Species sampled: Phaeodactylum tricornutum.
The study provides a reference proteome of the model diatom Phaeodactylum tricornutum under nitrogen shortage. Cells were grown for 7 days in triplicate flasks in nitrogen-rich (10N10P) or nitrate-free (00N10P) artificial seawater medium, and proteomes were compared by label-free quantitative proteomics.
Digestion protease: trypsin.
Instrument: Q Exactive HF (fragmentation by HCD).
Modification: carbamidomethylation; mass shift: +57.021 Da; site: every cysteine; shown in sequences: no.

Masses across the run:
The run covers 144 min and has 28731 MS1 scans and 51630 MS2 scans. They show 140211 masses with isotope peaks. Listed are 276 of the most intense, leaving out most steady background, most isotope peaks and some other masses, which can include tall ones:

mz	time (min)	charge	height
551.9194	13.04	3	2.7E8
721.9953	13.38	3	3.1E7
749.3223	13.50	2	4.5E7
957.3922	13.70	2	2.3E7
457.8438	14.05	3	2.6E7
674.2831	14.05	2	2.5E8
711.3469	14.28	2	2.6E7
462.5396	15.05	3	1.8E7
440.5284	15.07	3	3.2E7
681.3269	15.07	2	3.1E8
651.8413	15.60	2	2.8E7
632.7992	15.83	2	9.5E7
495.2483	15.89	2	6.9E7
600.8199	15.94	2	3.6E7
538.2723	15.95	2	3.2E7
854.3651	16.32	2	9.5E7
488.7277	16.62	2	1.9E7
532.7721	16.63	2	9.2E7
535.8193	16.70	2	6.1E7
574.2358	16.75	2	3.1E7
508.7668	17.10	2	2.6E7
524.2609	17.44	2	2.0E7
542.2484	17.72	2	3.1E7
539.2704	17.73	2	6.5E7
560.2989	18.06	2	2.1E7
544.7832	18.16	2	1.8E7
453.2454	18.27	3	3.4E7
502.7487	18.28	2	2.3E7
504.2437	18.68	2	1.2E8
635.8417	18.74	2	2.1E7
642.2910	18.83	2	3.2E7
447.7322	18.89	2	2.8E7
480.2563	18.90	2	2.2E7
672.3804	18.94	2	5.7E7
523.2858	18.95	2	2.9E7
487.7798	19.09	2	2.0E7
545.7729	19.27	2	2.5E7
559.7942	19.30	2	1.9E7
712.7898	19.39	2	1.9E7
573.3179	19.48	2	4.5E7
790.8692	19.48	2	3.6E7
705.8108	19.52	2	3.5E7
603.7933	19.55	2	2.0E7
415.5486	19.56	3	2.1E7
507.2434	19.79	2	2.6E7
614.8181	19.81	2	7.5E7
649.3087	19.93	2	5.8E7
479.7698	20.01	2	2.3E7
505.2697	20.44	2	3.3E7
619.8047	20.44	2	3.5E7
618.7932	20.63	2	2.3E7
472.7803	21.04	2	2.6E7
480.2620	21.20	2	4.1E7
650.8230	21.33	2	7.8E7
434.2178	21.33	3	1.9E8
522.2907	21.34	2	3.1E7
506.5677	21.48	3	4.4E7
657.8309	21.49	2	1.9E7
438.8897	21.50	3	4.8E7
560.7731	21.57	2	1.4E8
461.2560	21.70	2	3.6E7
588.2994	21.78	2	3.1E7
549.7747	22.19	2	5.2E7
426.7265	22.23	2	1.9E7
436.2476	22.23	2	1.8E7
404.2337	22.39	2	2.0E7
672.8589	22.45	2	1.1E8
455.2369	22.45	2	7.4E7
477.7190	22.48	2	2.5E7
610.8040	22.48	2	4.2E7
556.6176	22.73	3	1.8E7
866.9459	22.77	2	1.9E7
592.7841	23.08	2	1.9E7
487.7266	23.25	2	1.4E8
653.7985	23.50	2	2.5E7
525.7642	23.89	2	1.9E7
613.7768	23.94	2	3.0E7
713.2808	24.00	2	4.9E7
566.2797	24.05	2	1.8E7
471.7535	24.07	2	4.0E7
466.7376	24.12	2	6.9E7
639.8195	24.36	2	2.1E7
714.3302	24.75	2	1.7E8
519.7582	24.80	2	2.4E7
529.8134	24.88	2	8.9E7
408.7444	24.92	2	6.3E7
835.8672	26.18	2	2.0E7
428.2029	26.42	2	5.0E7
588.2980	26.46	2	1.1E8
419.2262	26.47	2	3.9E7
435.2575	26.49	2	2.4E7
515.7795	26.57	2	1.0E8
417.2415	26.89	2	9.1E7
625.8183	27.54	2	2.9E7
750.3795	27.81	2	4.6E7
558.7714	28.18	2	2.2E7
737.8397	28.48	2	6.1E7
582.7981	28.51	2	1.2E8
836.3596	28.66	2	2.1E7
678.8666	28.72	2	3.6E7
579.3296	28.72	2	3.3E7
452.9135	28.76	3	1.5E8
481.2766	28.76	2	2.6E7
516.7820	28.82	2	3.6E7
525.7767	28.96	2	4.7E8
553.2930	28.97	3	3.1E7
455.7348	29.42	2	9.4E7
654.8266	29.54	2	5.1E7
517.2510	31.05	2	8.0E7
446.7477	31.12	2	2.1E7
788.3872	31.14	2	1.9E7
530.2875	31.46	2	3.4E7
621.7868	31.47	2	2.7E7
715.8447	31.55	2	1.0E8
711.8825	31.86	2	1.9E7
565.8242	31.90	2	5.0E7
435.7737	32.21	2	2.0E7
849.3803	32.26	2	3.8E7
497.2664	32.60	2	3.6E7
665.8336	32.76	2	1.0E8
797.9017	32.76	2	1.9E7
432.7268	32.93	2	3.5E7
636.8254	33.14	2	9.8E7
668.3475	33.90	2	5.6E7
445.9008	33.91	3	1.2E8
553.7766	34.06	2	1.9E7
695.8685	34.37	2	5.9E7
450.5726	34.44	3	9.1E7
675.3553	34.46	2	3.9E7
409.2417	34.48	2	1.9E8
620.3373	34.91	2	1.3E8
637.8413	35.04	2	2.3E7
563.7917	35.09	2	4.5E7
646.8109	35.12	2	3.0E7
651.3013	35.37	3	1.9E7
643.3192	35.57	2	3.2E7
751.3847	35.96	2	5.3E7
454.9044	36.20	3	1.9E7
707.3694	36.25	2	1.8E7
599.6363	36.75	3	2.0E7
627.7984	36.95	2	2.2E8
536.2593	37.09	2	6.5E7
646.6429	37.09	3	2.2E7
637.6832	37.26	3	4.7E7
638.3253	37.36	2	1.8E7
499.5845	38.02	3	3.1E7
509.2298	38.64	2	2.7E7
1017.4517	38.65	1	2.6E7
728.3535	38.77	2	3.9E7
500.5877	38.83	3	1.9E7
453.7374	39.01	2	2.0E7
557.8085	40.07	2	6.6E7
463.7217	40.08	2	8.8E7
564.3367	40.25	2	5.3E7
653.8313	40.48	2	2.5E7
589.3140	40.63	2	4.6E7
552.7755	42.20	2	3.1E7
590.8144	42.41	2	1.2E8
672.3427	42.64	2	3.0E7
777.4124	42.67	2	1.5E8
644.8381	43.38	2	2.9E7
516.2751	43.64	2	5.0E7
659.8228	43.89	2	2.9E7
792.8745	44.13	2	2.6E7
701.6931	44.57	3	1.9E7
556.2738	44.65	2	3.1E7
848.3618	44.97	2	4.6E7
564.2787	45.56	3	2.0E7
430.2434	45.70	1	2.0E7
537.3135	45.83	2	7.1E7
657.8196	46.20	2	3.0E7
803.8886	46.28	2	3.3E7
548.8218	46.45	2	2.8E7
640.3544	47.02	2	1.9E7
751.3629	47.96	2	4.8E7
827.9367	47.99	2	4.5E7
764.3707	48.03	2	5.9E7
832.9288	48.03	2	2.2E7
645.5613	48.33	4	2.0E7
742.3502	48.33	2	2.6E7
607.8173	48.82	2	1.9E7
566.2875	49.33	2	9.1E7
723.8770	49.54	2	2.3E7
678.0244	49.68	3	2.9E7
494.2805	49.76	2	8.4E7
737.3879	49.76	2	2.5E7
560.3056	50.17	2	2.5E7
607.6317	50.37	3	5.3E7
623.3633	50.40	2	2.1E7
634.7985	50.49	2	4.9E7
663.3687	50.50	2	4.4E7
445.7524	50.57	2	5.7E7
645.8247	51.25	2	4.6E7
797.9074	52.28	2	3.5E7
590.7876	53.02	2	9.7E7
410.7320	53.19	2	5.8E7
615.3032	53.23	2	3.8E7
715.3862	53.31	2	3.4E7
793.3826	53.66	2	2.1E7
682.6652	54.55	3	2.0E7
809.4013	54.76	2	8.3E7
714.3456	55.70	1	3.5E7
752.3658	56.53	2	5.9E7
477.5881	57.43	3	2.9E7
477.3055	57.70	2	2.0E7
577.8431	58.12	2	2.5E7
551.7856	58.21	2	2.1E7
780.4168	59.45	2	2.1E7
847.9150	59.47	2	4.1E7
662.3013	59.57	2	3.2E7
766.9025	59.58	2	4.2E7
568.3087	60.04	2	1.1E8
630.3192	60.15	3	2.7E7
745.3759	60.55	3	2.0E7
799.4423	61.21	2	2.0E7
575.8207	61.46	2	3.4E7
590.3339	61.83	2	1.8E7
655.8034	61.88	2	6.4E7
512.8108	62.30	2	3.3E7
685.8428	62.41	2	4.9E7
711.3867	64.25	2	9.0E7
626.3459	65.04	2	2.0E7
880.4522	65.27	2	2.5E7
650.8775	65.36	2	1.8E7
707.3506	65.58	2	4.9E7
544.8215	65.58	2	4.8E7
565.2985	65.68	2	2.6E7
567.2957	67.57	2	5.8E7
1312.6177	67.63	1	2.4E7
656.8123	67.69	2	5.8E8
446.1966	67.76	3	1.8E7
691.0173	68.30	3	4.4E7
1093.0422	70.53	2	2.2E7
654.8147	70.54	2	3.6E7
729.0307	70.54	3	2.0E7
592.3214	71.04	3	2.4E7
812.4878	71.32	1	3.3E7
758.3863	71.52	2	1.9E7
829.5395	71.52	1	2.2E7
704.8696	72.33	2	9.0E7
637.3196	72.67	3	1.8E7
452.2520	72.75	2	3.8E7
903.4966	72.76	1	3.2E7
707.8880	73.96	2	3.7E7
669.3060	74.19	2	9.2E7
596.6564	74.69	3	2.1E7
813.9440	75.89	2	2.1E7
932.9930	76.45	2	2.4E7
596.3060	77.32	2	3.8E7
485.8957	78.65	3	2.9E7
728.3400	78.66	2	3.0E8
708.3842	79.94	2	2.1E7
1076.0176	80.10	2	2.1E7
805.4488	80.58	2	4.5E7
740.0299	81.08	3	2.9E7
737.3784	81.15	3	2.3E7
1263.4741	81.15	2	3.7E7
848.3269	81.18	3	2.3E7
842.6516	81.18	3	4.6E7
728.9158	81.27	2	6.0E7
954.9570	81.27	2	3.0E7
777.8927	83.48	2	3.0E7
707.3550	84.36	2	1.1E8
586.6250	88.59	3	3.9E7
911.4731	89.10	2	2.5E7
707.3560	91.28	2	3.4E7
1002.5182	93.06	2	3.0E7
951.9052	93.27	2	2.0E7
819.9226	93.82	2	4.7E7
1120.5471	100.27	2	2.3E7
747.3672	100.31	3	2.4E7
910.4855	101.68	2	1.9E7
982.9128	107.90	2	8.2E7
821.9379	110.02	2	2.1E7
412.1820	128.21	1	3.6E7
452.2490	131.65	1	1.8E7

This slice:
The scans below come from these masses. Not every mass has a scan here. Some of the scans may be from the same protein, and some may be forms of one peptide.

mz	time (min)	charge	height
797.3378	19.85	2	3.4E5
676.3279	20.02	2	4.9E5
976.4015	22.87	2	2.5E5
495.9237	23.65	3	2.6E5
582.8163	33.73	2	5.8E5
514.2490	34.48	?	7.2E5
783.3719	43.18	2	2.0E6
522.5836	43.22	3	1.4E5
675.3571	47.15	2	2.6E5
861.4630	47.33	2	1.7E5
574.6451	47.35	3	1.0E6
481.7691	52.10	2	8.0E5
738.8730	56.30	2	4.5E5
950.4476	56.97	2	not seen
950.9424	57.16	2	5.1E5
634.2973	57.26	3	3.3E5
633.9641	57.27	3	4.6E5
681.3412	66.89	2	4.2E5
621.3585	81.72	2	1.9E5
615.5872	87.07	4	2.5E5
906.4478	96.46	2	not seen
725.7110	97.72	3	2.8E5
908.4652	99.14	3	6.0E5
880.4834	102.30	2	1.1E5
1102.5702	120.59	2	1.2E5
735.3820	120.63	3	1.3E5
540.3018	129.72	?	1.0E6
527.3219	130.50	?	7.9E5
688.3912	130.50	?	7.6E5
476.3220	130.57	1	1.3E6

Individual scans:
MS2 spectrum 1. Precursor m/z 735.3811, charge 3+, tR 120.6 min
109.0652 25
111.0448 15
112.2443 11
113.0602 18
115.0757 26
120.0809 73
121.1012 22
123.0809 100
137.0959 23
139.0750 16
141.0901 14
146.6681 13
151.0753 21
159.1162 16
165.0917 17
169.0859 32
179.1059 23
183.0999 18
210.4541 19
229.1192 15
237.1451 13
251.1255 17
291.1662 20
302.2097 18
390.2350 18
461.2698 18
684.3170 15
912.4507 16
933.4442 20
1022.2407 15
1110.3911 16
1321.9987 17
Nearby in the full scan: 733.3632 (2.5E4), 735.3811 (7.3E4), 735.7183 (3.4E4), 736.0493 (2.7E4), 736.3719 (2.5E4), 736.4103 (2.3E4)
Assigned peaks: y3 291.17 | y4 390.24 | y5 461.27 | y9 933.44 | b9 912.45 | immonium F 120.08
Best candidate: VADDLSPTIVFIDEIDAVGSK (0.90)
Protein: AAA+ ATPase domain-containing protein (PTTT1_LOCUS45516, A0A8J9X8Y9)

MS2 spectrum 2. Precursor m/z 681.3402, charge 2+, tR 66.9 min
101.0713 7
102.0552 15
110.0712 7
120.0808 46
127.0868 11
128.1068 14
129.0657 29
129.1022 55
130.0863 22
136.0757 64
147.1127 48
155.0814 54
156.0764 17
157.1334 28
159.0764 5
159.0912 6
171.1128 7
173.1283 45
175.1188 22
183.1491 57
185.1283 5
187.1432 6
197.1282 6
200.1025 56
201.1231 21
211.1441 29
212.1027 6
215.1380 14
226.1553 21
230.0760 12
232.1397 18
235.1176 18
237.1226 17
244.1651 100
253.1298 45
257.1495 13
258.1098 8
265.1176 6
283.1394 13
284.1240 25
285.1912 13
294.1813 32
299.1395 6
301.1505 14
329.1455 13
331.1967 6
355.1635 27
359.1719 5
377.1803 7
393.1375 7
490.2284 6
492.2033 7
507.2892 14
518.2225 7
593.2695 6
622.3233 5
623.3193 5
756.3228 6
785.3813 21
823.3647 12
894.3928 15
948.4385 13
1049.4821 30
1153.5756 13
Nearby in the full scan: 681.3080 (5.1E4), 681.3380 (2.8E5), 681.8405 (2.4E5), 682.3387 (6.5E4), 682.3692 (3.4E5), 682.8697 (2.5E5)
Assigned peaks: y1 147.11 | y2 294.18 | y4 507.29 | y5 622.32 | y6 785.38 | y7 948.44 | y8 1049.48 | b2 129.07 | b3 200.10 | y1-H2O 129.10 | y1-NH3 130.09 | a2 101.07 | internal DNV 329.15 | internal YDN 393.14 | immonium F 120.08 | immonium Y 136.08
Best candidate: AGAITYYDNVFK (0.99)
Protein: Formamidase (PTTT1_LOCUS40112, A0A8J9XAC2)

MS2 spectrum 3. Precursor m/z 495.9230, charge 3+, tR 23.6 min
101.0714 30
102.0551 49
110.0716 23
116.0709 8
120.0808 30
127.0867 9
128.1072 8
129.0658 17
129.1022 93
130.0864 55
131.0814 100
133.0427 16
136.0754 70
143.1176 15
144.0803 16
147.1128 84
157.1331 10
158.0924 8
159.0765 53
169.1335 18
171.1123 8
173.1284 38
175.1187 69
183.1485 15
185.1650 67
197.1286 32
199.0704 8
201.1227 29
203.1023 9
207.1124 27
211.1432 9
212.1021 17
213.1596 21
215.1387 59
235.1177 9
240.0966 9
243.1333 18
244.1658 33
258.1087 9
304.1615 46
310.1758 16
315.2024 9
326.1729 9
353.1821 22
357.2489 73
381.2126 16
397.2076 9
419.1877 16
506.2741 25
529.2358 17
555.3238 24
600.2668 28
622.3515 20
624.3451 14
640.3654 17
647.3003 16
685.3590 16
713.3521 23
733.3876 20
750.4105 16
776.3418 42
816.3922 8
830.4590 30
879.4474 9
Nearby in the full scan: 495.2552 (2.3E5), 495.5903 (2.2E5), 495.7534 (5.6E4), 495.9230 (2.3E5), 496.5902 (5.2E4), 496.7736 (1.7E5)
Assigned peaks: none made
Best candidate: no confident match

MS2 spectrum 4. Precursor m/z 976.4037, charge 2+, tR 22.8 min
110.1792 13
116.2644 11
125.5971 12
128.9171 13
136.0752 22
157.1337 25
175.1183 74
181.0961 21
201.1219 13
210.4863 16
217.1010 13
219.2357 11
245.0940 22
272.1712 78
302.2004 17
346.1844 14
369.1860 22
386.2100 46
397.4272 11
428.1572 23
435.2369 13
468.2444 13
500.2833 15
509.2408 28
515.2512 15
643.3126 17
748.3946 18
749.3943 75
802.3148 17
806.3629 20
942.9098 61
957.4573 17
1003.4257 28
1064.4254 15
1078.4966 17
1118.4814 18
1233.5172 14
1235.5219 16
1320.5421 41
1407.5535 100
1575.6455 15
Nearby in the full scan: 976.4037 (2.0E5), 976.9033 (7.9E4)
Assigned peaks: y1 175.12 | y3 346.18 | y4 509.24 | y9 1118.48 | y10 1233.52 | y11 1320.54 | y12 1407.55 | b2 245.09 | y14-H2O 1575.65 | b2-CH4SO 181.10 | b4-H2O 428.16 | a2 217.10 | immonium Y 136.08
Best candidate: M(+15.99)PNSVSSDDYTTEYGNR (0.99)
Protein: adenine phosphoribosyltransferase (PHATRDRAFT_6834, B7G7K1)

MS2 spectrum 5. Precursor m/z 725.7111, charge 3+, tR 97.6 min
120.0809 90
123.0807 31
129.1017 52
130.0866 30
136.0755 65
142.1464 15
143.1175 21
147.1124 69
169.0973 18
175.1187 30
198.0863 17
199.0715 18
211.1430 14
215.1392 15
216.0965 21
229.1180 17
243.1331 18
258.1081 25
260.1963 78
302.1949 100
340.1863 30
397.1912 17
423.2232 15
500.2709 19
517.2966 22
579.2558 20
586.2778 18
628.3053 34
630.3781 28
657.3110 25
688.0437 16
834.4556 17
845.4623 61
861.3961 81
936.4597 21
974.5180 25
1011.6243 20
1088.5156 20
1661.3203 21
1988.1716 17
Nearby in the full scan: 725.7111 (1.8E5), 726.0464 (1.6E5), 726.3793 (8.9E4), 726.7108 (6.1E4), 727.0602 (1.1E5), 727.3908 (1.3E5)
Assigned peaks: y1 147.11 | y2 260.20 | y4 517.30 | y5 630.38 | y7 845.46 | y8 974.52 | b2 169.10 | b8 861.40 | b11 1088.52 | y1-H2O 129.10 | y1-NH3 130.09 | y4-NH3 500.27 | internal SQ-H2O 198.09 | internal PL 211.14 | internal LE-CO 215.14 | internal SQ 216.10 | internal DI 229.12 | internal LE 243.13 | internal QE 258.11 | internal PLE 340.19 | immonium Y 136.08
Best candidate: APLETYADIGGLESQIQEIK (0.90)
Protein: AAA+ ATPase domain-containing protein (PTTT1_LOCUS45516, A0A8J9X8Y9)

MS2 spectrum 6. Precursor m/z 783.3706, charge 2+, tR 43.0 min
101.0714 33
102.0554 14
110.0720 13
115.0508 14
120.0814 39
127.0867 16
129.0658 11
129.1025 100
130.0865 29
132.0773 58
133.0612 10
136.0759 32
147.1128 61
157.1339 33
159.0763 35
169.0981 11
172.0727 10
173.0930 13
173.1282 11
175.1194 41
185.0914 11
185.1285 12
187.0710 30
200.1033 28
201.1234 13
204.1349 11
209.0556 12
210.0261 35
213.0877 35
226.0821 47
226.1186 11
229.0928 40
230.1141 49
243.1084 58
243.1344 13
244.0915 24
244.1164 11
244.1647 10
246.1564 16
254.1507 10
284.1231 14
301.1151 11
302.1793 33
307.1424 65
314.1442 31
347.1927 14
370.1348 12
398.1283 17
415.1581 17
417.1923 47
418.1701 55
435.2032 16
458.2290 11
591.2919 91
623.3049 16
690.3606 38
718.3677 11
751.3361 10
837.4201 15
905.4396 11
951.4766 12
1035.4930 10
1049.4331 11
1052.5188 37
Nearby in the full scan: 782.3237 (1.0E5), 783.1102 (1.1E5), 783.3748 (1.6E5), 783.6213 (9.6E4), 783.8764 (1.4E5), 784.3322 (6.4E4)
Assigned peaks: y1 147.11 | y2 307.14 | y3 435.20 | y5 591.29 | y6 690.36 | y7 837.42 | y8 951.48 | y9 1052.52 | b2 187.07 | b3 244.09 | b4 301.12 | b5 415.16 | y1-H2O 129.10 | y1-NH3 130.09 | y3-H2O 417.19 | y3-NH3 418.17 | y9-NH3 1035.49 | b3-H2O 226.08 | b5-NH3 398.13 | a2 159.08 | internal GGN 229.09 | immonium Q 101.07 | immonium F 120.08
Best candidate: DAGGNVTNFVGVQCK (0.99)
Protein: Ptaureo1a lov2 domain (A0A140UHJ0)

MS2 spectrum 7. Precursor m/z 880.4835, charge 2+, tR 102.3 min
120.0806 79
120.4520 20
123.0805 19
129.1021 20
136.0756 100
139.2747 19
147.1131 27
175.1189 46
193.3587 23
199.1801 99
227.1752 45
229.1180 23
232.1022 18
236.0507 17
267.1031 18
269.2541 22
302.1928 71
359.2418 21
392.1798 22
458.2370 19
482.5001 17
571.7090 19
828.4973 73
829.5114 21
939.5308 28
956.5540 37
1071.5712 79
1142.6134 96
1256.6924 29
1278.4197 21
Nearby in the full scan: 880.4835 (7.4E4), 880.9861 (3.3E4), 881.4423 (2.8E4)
Assigned peaks: y1 175.12 | y3 359.24 | y8 828.50 | y9 956.55 | y10 1071.57 | y11 1142.61 | b2 227.18 | y9-NH3 939.53 | a2 199.18 | internal DL 229.12 | internal IYD 392.18 | immonium Y 136.08
Best candidate: LIYDLADQGGELLALR (0.90)
Protein: Histidine--tRNA ligase, cytoplasmic (PTTT1_LOCUS33023, A0A8J9T006)

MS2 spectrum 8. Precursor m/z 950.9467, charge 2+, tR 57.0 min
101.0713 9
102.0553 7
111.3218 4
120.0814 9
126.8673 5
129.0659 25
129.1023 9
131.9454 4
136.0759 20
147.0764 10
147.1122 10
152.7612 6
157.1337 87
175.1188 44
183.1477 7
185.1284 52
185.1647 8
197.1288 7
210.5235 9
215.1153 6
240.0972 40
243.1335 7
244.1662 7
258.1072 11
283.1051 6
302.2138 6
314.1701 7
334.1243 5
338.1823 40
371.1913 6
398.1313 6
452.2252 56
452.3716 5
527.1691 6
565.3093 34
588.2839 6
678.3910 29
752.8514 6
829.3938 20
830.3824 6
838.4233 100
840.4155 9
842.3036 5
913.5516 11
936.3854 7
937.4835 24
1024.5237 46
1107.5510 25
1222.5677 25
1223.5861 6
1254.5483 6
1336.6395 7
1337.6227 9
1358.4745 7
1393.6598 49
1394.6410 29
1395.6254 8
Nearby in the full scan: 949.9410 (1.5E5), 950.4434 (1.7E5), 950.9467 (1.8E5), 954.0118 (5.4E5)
Assigned peaks: y1 175.12 | y2 338.18 | y3 452.23 | y4 565.31 | y5 678.39 | y6 838.42 | y7 937.48 | y8 1024.52 | b2 185.13 | b3 314.17 | y12-CH4SO 1393.66 | a2 157.13 | internal EQ-H2O 240.10 | internal IE 243.13 | internal EQ 258.11 | internal IEQ 371.19 | immonium Q 101.07 | immonium E 102.06 | immonium Y 136.08
Best candidate: AIEQGNDM(+15.99)SVCLLNYR selected as M+2 (0.98)
Protein: Ptaureo1a lov2 domain (A0A140UHJ0)

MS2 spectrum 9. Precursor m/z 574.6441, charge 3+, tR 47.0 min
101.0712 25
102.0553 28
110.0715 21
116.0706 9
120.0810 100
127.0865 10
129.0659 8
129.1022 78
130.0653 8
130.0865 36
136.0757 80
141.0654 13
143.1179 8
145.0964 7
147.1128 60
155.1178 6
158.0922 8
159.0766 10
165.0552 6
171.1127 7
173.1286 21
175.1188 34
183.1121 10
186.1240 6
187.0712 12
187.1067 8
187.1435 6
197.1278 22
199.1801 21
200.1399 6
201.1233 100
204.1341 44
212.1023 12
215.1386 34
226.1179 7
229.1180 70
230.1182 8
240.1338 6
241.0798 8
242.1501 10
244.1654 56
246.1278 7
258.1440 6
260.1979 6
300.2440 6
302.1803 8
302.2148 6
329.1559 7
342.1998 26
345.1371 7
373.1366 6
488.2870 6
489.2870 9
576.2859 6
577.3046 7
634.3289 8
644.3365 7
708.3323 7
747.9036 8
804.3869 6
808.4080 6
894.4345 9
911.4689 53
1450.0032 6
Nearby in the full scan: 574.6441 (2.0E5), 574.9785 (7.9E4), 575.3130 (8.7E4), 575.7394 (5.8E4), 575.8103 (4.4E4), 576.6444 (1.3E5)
Assigned peaks: y1 147.11 | y2 204.13 | y8 911.47 | y11++ 634.33 | b2 229.12 | b3 342.20 | y1-H2O 129.10 | y1-NH3 130.09 | y2-H2O 186.12 | y2-NH3 187.11 | y8-NH3 894.43 | a2 201.12 | immonium Q 101.07 | immonium E 102.06
Best candidate: VEILDLQPRPNQDGK (0.90)
Protein: Formamidase (PTTT1_LOCUS40112, A0A8J9XAC2)

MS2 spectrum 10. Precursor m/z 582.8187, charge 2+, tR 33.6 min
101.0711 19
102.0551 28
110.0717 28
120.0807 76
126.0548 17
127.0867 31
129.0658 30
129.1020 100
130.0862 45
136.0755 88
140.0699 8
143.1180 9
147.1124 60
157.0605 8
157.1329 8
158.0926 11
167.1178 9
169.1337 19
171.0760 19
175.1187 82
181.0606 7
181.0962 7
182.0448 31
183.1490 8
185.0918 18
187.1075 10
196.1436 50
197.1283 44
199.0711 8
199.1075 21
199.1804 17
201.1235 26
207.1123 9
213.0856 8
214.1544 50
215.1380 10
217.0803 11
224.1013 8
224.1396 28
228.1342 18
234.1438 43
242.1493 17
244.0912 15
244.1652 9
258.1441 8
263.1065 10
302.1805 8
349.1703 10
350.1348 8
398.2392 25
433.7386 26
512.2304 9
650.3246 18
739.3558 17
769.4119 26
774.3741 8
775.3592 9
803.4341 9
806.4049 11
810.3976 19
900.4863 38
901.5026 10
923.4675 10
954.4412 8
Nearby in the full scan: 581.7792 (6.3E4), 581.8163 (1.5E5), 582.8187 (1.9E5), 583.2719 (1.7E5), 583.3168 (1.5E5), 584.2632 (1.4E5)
Assigned peaks: y1 147.11 | y2 234.14 | y3 349.17 | y4 512.23 | y7 739.36 | y8 810.40 | y9 923.47 | b2 242.15 | y1-H2O 129.10 | y1-NH3 130.09 | b2-H2O 224.14 | a1 101.07 | a2 214.15 | internal AGV 228.13 | internal AYD 350.13 | immonium Y 136.08
Best candidate: QIIAGVAYDSK (0.99)
Protein: Uncharacterized protein (PHATRDRAFT_48060, B7G5V2)

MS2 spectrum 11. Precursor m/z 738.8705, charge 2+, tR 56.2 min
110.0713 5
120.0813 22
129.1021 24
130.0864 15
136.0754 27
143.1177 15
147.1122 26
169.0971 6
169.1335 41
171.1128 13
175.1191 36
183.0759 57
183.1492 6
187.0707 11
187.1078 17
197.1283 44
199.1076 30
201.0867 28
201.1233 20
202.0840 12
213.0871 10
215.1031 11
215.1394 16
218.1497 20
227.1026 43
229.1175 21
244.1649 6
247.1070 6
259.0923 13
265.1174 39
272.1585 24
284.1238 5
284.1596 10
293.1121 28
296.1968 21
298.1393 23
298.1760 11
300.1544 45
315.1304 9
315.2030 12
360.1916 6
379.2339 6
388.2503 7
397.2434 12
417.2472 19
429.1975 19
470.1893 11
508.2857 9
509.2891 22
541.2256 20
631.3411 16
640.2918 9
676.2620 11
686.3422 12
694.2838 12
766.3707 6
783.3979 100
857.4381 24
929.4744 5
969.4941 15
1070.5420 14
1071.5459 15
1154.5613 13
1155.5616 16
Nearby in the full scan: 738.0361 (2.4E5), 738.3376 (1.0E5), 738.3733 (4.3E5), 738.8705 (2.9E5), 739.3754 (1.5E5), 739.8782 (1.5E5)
Assigned peaks: y1 175.12 | y3 417.25 | y6 686.34 | y7 783.40 | y9 969.49 | y10 1070.54 | b2 293.11 | y7-NH3 766.37 | b11-H2O 1154.56 | a2 265.12 | internal SVP 284.16 | immonium Y 136.08 | y10 iso1 1071.55 | b11-H2O iso1 1155.56
Best candidate: EYLTSVPGPDLER selected as M+1 (0.99)
Protein: Uncharacterized protein (PHATRDRAFT_48060, B7G5V2)

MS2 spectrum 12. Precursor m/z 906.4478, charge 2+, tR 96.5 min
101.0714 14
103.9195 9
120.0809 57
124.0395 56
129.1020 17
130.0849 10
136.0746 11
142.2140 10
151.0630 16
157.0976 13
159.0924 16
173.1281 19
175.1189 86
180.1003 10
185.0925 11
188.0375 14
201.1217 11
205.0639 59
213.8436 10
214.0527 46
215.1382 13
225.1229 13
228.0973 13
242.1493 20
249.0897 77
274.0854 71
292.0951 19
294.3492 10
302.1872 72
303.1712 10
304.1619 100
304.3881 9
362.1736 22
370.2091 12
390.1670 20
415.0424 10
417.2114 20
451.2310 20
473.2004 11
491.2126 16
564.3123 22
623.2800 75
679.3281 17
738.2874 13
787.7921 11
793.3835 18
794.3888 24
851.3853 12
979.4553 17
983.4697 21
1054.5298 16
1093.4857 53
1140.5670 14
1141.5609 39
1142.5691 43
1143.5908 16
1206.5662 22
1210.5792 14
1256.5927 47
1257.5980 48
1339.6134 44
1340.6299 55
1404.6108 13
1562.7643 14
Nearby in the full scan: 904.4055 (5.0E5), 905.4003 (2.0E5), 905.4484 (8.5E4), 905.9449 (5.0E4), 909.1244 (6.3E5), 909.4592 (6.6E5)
Assigned peaks: y1 175.12 | y2 304.16 | y5 623.28 | y7 851.39 | y8 979.46 | y9 1093.49 | y10 1206.57 | b2 249.09 | b3 362.17 | b4 491.21 | b2-CH4SO 185.09 | b4-H2O 473.20 | internal M(+15.99)LE 390.17 | immonium Q 101.07 | immonium F 120.08
Best candidate: TM(+15.99)LELLNQLDGFDER selected as M+2 (0.90)
Protein: AAA+ ATPase domain-containing protein (PTTT1_LOCUS45516, A0A8J9X8Y9)

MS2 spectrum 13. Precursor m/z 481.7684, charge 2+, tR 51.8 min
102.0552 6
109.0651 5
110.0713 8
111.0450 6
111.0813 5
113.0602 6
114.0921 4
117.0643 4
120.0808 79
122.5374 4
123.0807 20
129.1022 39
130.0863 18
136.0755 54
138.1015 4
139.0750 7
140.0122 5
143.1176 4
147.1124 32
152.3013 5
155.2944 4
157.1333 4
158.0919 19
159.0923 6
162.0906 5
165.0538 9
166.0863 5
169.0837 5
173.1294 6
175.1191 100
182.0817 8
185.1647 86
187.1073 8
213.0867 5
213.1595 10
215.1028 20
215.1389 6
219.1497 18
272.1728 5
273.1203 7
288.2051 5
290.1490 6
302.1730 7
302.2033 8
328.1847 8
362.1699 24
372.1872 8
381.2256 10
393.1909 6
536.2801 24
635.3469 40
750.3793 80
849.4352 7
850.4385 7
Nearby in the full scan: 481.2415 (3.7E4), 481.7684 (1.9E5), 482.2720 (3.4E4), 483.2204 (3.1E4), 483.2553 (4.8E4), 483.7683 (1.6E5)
Assigned peaks: y1 175.12 | y2 290.15 | y4 536.28 | y5 635.35 | y6 750.38 | y7 849.44 | b2 213.16 | b3 328.18 | y1-NH3 158.09 | y2-NH3 273.12 | y3-NH3 372.19 | a2 185.16 | internal VD-CO 187.11 | internal VD 215.10 | internal DVF 362.17 | immonium F 120.08 | y7 iso1 850.44
Best candidate: IVDVFVDR (0.99)
Protein: adenine phosphoribosyltransferase (PHATRDRAFT_6834, B7G7K1)

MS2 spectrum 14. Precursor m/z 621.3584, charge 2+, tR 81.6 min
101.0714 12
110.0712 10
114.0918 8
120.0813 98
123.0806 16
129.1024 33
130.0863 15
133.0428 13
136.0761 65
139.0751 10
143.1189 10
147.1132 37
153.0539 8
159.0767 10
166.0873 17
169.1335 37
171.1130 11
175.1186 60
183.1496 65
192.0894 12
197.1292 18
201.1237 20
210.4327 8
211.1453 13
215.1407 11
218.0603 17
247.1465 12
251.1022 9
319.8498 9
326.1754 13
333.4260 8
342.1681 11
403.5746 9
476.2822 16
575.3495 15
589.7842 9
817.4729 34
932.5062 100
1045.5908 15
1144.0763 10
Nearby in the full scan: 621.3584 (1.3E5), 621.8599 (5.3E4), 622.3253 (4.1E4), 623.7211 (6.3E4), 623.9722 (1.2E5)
Assigned peaks: y1 175.12 | y4 476.28 | y5 575.35 | y7 817.47 | y8 932.51 | y9 1045.59 | b2 197.13 | a2 169.13
Best candidate: VPIDELVSTLR (0.99)
Protein: Histidine--tRNA ligase, cytoplasmic (PTTT1_LOCUS33023, A0A8J9T006)

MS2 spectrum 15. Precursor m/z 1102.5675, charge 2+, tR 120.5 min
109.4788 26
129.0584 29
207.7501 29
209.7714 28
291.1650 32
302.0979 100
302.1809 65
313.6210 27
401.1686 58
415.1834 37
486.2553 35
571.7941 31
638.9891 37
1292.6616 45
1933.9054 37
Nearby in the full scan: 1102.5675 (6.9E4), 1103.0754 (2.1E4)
Assigned peaks: y3 291.17 | y12 1292.66 | b4 401.17 | internal ADD 302.10 | internal ADDL 415.18
Best candidate: VADDLSPTIVFIDEIDAVGSK (0.60)
Protein: AAA+ ATPase domain-containing protein (PTTT1_LOCUS45516, A0A8J9X8Y9), if the peptide is right

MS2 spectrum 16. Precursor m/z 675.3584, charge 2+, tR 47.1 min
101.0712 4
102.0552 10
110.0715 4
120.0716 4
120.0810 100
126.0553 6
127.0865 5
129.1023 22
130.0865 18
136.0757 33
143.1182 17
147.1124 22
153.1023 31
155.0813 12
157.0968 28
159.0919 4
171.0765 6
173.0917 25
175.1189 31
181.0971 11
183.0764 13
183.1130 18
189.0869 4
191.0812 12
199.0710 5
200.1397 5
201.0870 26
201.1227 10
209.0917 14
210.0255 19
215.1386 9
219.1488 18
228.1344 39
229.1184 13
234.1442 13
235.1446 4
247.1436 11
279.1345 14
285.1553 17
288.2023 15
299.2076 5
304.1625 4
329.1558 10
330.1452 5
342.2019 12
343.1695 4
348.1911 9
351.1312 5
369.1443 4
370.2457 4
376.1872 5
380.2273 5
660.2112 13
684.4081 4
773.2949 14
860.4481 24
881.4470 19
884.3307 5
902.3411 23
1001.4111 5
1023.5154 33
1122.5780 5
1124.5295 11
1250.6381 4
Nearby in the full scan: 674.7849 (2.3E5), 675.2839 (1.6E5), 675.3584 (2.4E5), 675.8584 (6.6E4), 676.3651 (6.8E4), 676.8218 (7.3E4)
Assigned peaks: y1 175.12 | y2 288.20 | y7 860.45 | y8 1023.52 | y9 1122.58 | y11 1250.64 | b2 157.10 | b3 228.13 | a2 129.10 | a3 200.14 | immonium E 102.06 | immonium Y 136.08
Best candidate: VGAVYSENLEIR (0.99)
Protein: Aminotransferase class I/classII large domain-containing protein (PTTT1_LOCUS54659, A0A8J9T849)

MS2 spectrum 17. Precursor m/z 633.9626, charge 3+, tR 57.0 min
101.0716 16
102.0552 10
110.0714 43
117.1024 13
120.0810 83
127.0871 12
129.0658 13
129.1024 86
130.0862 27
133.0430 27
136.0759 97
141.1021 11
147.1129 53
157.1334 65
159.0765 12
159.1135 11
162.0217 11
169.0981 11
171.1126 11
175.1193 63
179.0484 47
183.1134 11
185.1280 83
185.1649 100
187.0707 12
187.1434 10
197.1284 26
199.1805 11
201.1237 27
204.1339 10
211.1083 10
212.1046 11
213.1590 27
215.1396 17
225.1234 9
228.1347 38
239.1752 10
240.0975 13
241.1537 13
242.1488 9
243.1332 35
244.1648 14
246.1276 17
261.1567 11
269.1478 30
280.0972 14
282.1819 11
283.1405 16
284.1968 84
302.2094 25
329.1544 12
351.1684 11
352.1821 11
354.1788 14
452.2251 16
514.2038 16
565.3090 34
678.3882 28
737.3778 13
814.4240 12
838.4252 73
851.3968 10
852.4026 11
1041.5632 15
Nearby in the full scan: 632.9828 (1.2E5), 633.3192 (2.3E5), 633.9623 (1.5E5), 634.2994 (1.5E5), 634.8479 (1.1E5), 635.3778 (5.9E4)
Assigned peaks: y1 175.12 | y3 452.23 | y4 565.31 | y5 678.39 | y6 838.43 | b2 185.13 | a2 157.13 | immonium Q 101.07 | immonium E 102.06 | immonium C(cam) 133.04 | immonium Y 136.08
Best candidate: AIEQGNDM(+15.99)SVCLLNYR selected as M+1 (0.90)
Protein: Ptaureo1a lov2 domain (A0A140UHJ0)

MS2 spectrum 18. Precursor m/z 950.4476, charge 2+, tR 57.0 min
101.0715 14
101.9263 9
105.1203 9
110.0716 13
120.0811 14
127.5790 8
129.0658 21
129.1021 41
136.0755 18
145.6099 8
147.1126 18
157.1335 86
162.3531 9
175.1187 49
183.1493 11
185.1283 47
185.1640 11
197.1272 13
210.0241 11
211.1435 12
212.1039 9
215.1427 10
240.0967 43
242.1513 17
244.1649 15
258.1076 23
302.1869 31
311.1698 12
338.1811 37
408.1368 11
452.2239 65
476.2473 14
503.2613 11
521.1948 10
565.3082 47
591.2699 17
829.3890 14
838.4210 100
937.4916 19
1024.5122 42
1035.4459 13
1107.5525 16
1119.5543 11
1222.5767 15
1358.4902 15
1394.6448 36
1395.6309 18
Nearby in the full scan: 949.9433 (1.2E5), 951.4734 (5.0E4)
Assigned peaks: y1 175.12 | y2 338.18 | y3 452.22 | y4 565.31 | y6 838.42 | y7 937.49 | b2 185.13 | y9-CH4SO 1107.55 | a2 157.13 | internal EQ-H2O 240.10 | internal EQ 258.11 | immonium Q 101.07 | immonium Y 136.08
Best candidate: AIEQGNDM(+15.99)SVCLLNYR selected as M+1 (0.98)
Protein: Ptaureo1a lov2 domain (A0A140UHJ0)

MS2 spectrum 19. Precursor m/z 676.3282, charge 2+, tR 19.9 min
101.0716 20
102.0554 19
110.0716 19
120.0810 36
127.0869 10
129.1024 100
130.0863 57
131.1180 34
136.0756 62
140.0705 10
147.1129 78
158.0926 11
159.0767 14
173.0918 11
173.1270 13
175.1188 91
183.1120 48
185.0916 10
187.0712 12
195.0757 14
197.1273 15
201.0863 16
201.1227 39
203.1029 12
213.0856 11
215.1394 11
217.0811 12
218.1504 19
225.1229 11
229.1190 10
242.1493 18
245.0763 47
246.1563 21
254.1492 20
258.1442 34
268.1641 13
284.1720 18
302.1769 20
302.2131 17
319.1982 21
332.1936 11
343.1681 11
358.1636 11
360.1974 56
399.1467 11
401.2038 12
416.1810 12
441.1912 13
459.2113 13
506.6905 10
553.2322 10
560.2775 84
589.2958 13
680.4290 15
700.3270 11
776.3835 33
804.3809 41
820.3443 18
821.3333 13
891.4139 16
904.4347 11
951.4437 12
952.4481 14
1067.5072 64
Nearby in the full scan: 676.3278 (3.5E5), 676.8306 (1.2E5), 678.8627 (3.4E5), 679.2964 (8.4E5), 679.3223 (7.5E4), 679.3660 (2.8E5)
Assigned peaks: y1 147.11 | y2 218.15 | y3 332.19 | y5 589.30 | y7 804.38 | y8 951.44 | b2 201.12 | b4 401.20 | b8 891.41 | y1-H2O 129.10 | y1-NH3 130.09 | y6-NH3 700.33 | b2-H2O 183.11 | b3-H2O 254.15 | a2 173.13 | immonium Q 101.07 | immonium E 102.06 | immonium F 120.08 | y8 iso1 952.45
Best candidate: LSAEFSQQENAK (0.99)
Protein: Histidine--tRNA ligase, cytoplasmic (PTTT1_LOCUS33023, A0A8J9T006)

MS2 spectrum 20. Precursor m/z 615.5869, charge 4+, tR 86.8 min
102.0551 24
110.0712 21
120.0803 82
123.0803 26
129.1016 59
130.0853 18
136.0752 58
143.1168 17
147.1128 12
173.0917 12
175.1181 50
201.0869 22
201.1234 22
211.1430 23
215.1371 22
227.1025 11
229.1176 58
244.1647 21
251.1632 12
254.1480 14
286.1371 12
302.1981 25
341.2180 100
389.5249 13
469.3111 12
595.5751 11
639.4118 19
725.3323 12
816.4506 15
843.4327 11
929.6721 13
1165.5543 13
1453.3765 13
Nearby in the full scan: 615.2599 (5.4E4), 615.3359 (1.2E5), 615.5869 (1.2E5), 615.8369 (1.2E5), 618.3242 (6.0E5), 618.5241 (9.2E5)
Assigned peaks: y1 147.11 | y2 244.16 | y3 341.22 | y4 469.31 | y6 639.41 | b2 201.09 | y1-H2O 129.10 | y1-NH3 130.09 | a1 102.06 | a2 173.09 | internal DIG 286.14 | immonium H 110.07 | immonium Y 136.08
Best candidate: EAVELPLAHPELYEDIGIKPPK selected as M+1 (0.90)
Protein: AAA+ ATPase domain-containing protein (PTTT1_LOCUS45516, A0A8J9X8Y9)

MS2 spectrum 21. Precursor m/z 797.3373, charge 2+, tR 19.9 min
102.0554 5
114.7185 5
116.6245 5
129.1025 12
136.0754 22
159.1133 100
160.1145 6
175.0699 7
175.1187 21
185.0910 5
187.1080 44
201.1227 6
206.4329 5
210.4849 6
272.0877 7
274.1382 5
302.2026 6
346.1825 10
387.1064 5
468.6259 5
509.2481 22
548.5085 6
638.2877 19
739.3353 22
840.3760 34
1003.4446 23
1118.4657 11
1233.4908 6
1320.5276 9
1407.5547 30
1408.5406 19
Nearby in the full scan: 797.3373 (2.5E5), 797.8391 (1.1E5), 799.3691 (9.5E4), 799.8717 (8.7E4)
Compared with scan 4, this peptide measures about 358.13 Da lighter. Recurring here: that scan's y1, y3, y4, y9, y10, y11 and y12.
Assigned peaks: y1 175.12 | y3 346.18 | y4 509.25 | y5 638.29 | y6 739.34 | y7 840.38 | y8 1003.44 | y9 1118.47 | y10 1233.49 | y11 1320.53 | y12 1407.55 | b2 187.11 | b3 274.14 | a2 159.11 | internal SS 175.07 | immonium E 102.06 | immonium Y 136.08 | a2 iso1 160.11
Best candidate: SVSSDDYTTEYGNR (0.99)
Protein: adenine phosphoribosyltransferase (PHATRDRAFT_6834, B7G7K1)

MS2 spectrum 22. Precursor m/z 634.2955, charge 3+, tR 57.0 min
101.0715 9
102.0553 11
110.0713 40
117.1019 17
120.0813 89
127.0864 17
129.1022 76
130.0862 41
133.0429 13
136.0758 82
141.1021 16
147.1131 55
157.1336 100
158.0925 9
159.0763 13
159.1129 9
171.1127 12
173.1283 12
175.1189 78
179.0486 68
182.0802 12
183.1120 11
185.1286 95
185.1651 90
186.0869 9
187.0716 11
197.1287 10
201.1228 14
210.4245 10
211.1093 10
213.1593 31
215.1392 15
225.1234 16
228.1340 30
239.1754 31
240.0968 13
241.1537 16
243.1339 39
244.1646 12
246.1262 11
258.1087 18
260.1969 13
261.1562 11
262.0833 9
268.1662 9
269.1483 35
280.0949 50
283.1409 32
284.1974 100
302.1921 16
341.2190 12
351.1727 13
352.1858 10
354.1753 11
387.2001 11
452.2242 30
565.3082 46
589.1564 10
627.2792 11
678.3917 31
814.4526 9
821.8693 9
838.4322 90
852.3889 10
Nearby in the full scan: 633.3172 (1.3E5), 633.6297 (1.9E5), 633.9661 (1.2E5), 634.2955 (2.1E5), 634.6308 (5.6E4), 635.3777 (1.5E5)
Assigned peaks: y1 175.12 | y3 452.22 | y4 565.31 | y5 678.39 | b2 185.13 | y1-NH3 158.09 | a2 157.13 | internal LLN 341.22 | immonium Q 101.07 | immonium E 102.06 | immonium C(cam) 133.04 | immonium Y 136.08
Best candidate: AIEQGNDM(+15.99)SVCLLNYR selected as M+2 (0.75); AIEQGN(+0.98)DM(+15.99)SVCLLNYR selected as M+1 (0.10)
Protein: Ptaureo1a lov2 domain (A0A140UHJ0)

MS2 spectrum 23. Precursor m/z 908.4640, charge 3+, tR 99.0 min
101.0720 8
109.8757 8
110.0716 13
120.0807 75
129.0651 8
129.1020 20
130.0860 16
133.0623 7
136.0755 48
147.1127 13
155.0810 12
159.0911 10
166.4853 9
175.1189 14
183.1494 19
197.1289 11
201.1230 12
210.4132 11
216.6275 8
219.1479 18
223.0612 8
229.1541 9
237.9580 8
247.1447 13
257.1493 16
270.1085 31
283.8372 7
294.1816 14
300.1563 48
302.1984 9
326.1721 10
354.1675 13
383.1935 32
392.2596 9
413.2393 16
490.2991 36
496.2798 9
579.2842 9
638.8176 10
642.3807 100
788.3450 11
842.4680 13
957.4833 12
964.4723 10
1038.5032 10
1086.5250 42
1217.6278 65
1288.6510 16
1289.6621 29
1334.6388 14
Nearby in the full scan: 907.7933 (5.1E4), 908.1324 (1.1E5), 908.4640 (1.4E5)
Assigned peaks: y1 147.11 | y6 642.38 | y8 842.47 | y9 957.48 | y10 1086.53 | b2 129.07 | b15++ 638.82 | y1-H2O 129.10 | y1-NH3 130.09 | y26-NH3++ 1288.65 | a2 101.07 | internal PGD 270.11 | internal PGDI 383.19 | immonium H 110.07 | immonium F 120.08
Best candidate: GASGGGDGVHILTGPIFVEDAEPGDILK selected as M+2 (0.90)
Protein: Formamidase (PTTT1_LOCUS40112, A0A8J9XAC2)

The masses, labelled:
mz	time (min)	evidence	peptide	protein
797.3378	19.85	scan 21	SVSSDDYTTEYGNR	adenine phosphoribosyltransferase (B7G7K1)
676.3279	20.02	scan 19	LSAEFSQQENAK	Histidine--tRNA ligase, cytoplasmic (A0A8J9T006)
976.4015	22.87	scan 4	M(+15.99)PNSVSSDDYTTEYGNR	adenine phosphoribosyltransferase (B7G7K1)
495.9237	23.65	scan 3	unknown	-
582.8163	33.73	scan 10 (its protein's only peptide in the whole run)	QIIAGVAYDSK	Uncharacterized protein (B7G5V2) (rests on one peptide)
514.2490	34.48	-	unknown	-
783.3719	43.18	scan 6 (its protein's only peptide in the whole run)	DAGGNVTNFVGVQCK	Ptaureo1a lov2 domain (A0A140UHJ0) (rests on one peptide)
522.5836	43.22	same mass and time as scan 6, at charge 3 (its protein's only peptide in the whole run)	DAGGNVTNFVGVQCK	Ptaureo1a lov2 domain (A0A140UHJ0) (rests on one peptide)
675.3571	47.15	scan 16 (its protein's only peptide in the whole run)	VGAVYSENLEIR	Aminotransferase class I/classII large domain-containing protein (A0A8J9T849) (rests on one peptide)
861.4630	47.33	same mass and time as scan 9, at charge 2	VEILDLQPRPNQDGK	Formamidase (A0A8J9XAC2)
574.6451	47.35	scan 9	VEILDLQPRPNQDGK	Formamidase (A0A8J9XAC2)
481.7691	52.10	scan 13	IVDVFVDR	adenine phosphoribosyltransferase (B7G7K1)
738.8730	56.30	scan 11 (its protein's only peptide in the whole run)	EYLTSVPGPDLER selected as M+1	Uncharacterized protein (B7G5V2) (rests on one peptide)
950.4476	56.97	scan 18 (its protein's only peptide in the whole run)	AIEQGNDM(+15.99)SVCLLNYR selected as M+1	Ptaureo1a lov2 domain (A0A140UHJ0) (rests on one peptide)
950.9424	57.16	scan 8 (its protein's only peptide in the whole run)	AIEQGNDM(+15.99)SVCLLNYR selected as M+2	Ptaureo1a lov2 domain (A0A140UHJ0) (rests on one peptide)
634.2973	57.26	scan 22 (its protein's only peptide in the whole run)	AIEQGNDM(+15.99)SVCLLNYR selected as M+2 (uncertain)	Ptaureo1a lov2 domain (A0A140UHJ0) (rests on one peptide)
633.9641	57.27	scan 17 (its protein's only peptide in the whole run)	AIEQGNDM(+15.99)SVCLLNYR selected as M+1	Ptaureo1a lov2 domain (A0A140UHJ0) (rests on one peptide)
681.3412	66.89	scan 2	AGAITYYDNVFK	Formamidase (A0A8J9XAC2)
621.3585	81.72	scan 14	VPIDELVSTLR	Histidine--tRNA ligase, cytoplasmic (A0A8J9T006)
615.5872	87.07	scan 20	EAVELPLAHPELYEDIGIKPPK selected as M+1	AAA+ ATPase domain-containing protein (A0A8J9X8Y9)
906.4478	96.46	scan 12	TM(+15.99)LELLNQLDGFDER selected as M+2	AAA+ ATPase domain-containing protein (A0A8J9X8Y9)
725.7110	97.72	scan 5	APLETYADIGGLESQIQEIK	AAA+ ATPase domain-containing protein (A0A8J9X8Y9)
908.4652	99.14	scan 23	GASGGGDGVHILTGPIFVEDAEPGDILK selected as M+2	Formamidase (A0A8J9XAC2)
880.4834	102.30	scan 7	LIYDLADQGGELLALR	Histidine--tRNA ligase, cytoplasmic (A0A8J9T006)
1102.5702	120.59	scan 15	VADDLSPTIVFIDEIDAVGSK (uncertain)	AAA+ ATPase domain-containing protein (A0A8J9X8Y9), if the peptide is right
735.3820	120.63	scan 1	VADDLSPTIVFIDEIDAVGSK	AAA+ ATPase domain-containing protein (A0A8J9X8Y9)
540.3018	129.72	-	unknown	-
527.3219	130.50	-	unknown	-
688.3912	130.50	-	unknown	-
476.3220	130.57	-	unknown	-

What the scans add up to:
- Scans 1, 5, 12 and 20: 4 peptides of AAA+ ATPase domain-containing protein (PTTT1_LOCUS45516, A0A8J9X8Y9). These scans cover residues 23-64, 117-137 and 152-166 of its 284 residues. Scan 15 may belong here too.
- Scans 2, 9 and 23: 3 peptides of Formamidase (PTTT1_LOCUS40112, A0A8J9XAC2). These scans cover residues 101-143 and 248-259 of its 373 residues.
- Scans 4, 13 and 21: 3 peptides of adenine phosphoribosyltransferase (PHATRDRAFT_6834, B7G7K1). These scans cover residues 28-35 and 75-91 of its 143 residues.
- Scans 6, 8, 17, 18 and 22: 2 peptides of Ptaureo1a lov2 domain (A0A140UHJ0). These scans cover residues 70-85 and 102-116 of its 142 residues.
- Scans 7, 14 and 19: 3 peptides of Histidine--tRNA ligase, cytoplasmic (PTTT1_LOCUS33023, A0A8J9T006). These scans cover residues 57-72, 375-386 and 428-438 of its 438 residues.
- Scans 10 and 11: 2 peptides of Uncharacterized protein (PHATRDRAFT_48060, B7G5V2). These scans cover residues 294-306 and 349-359 of its 523 residues.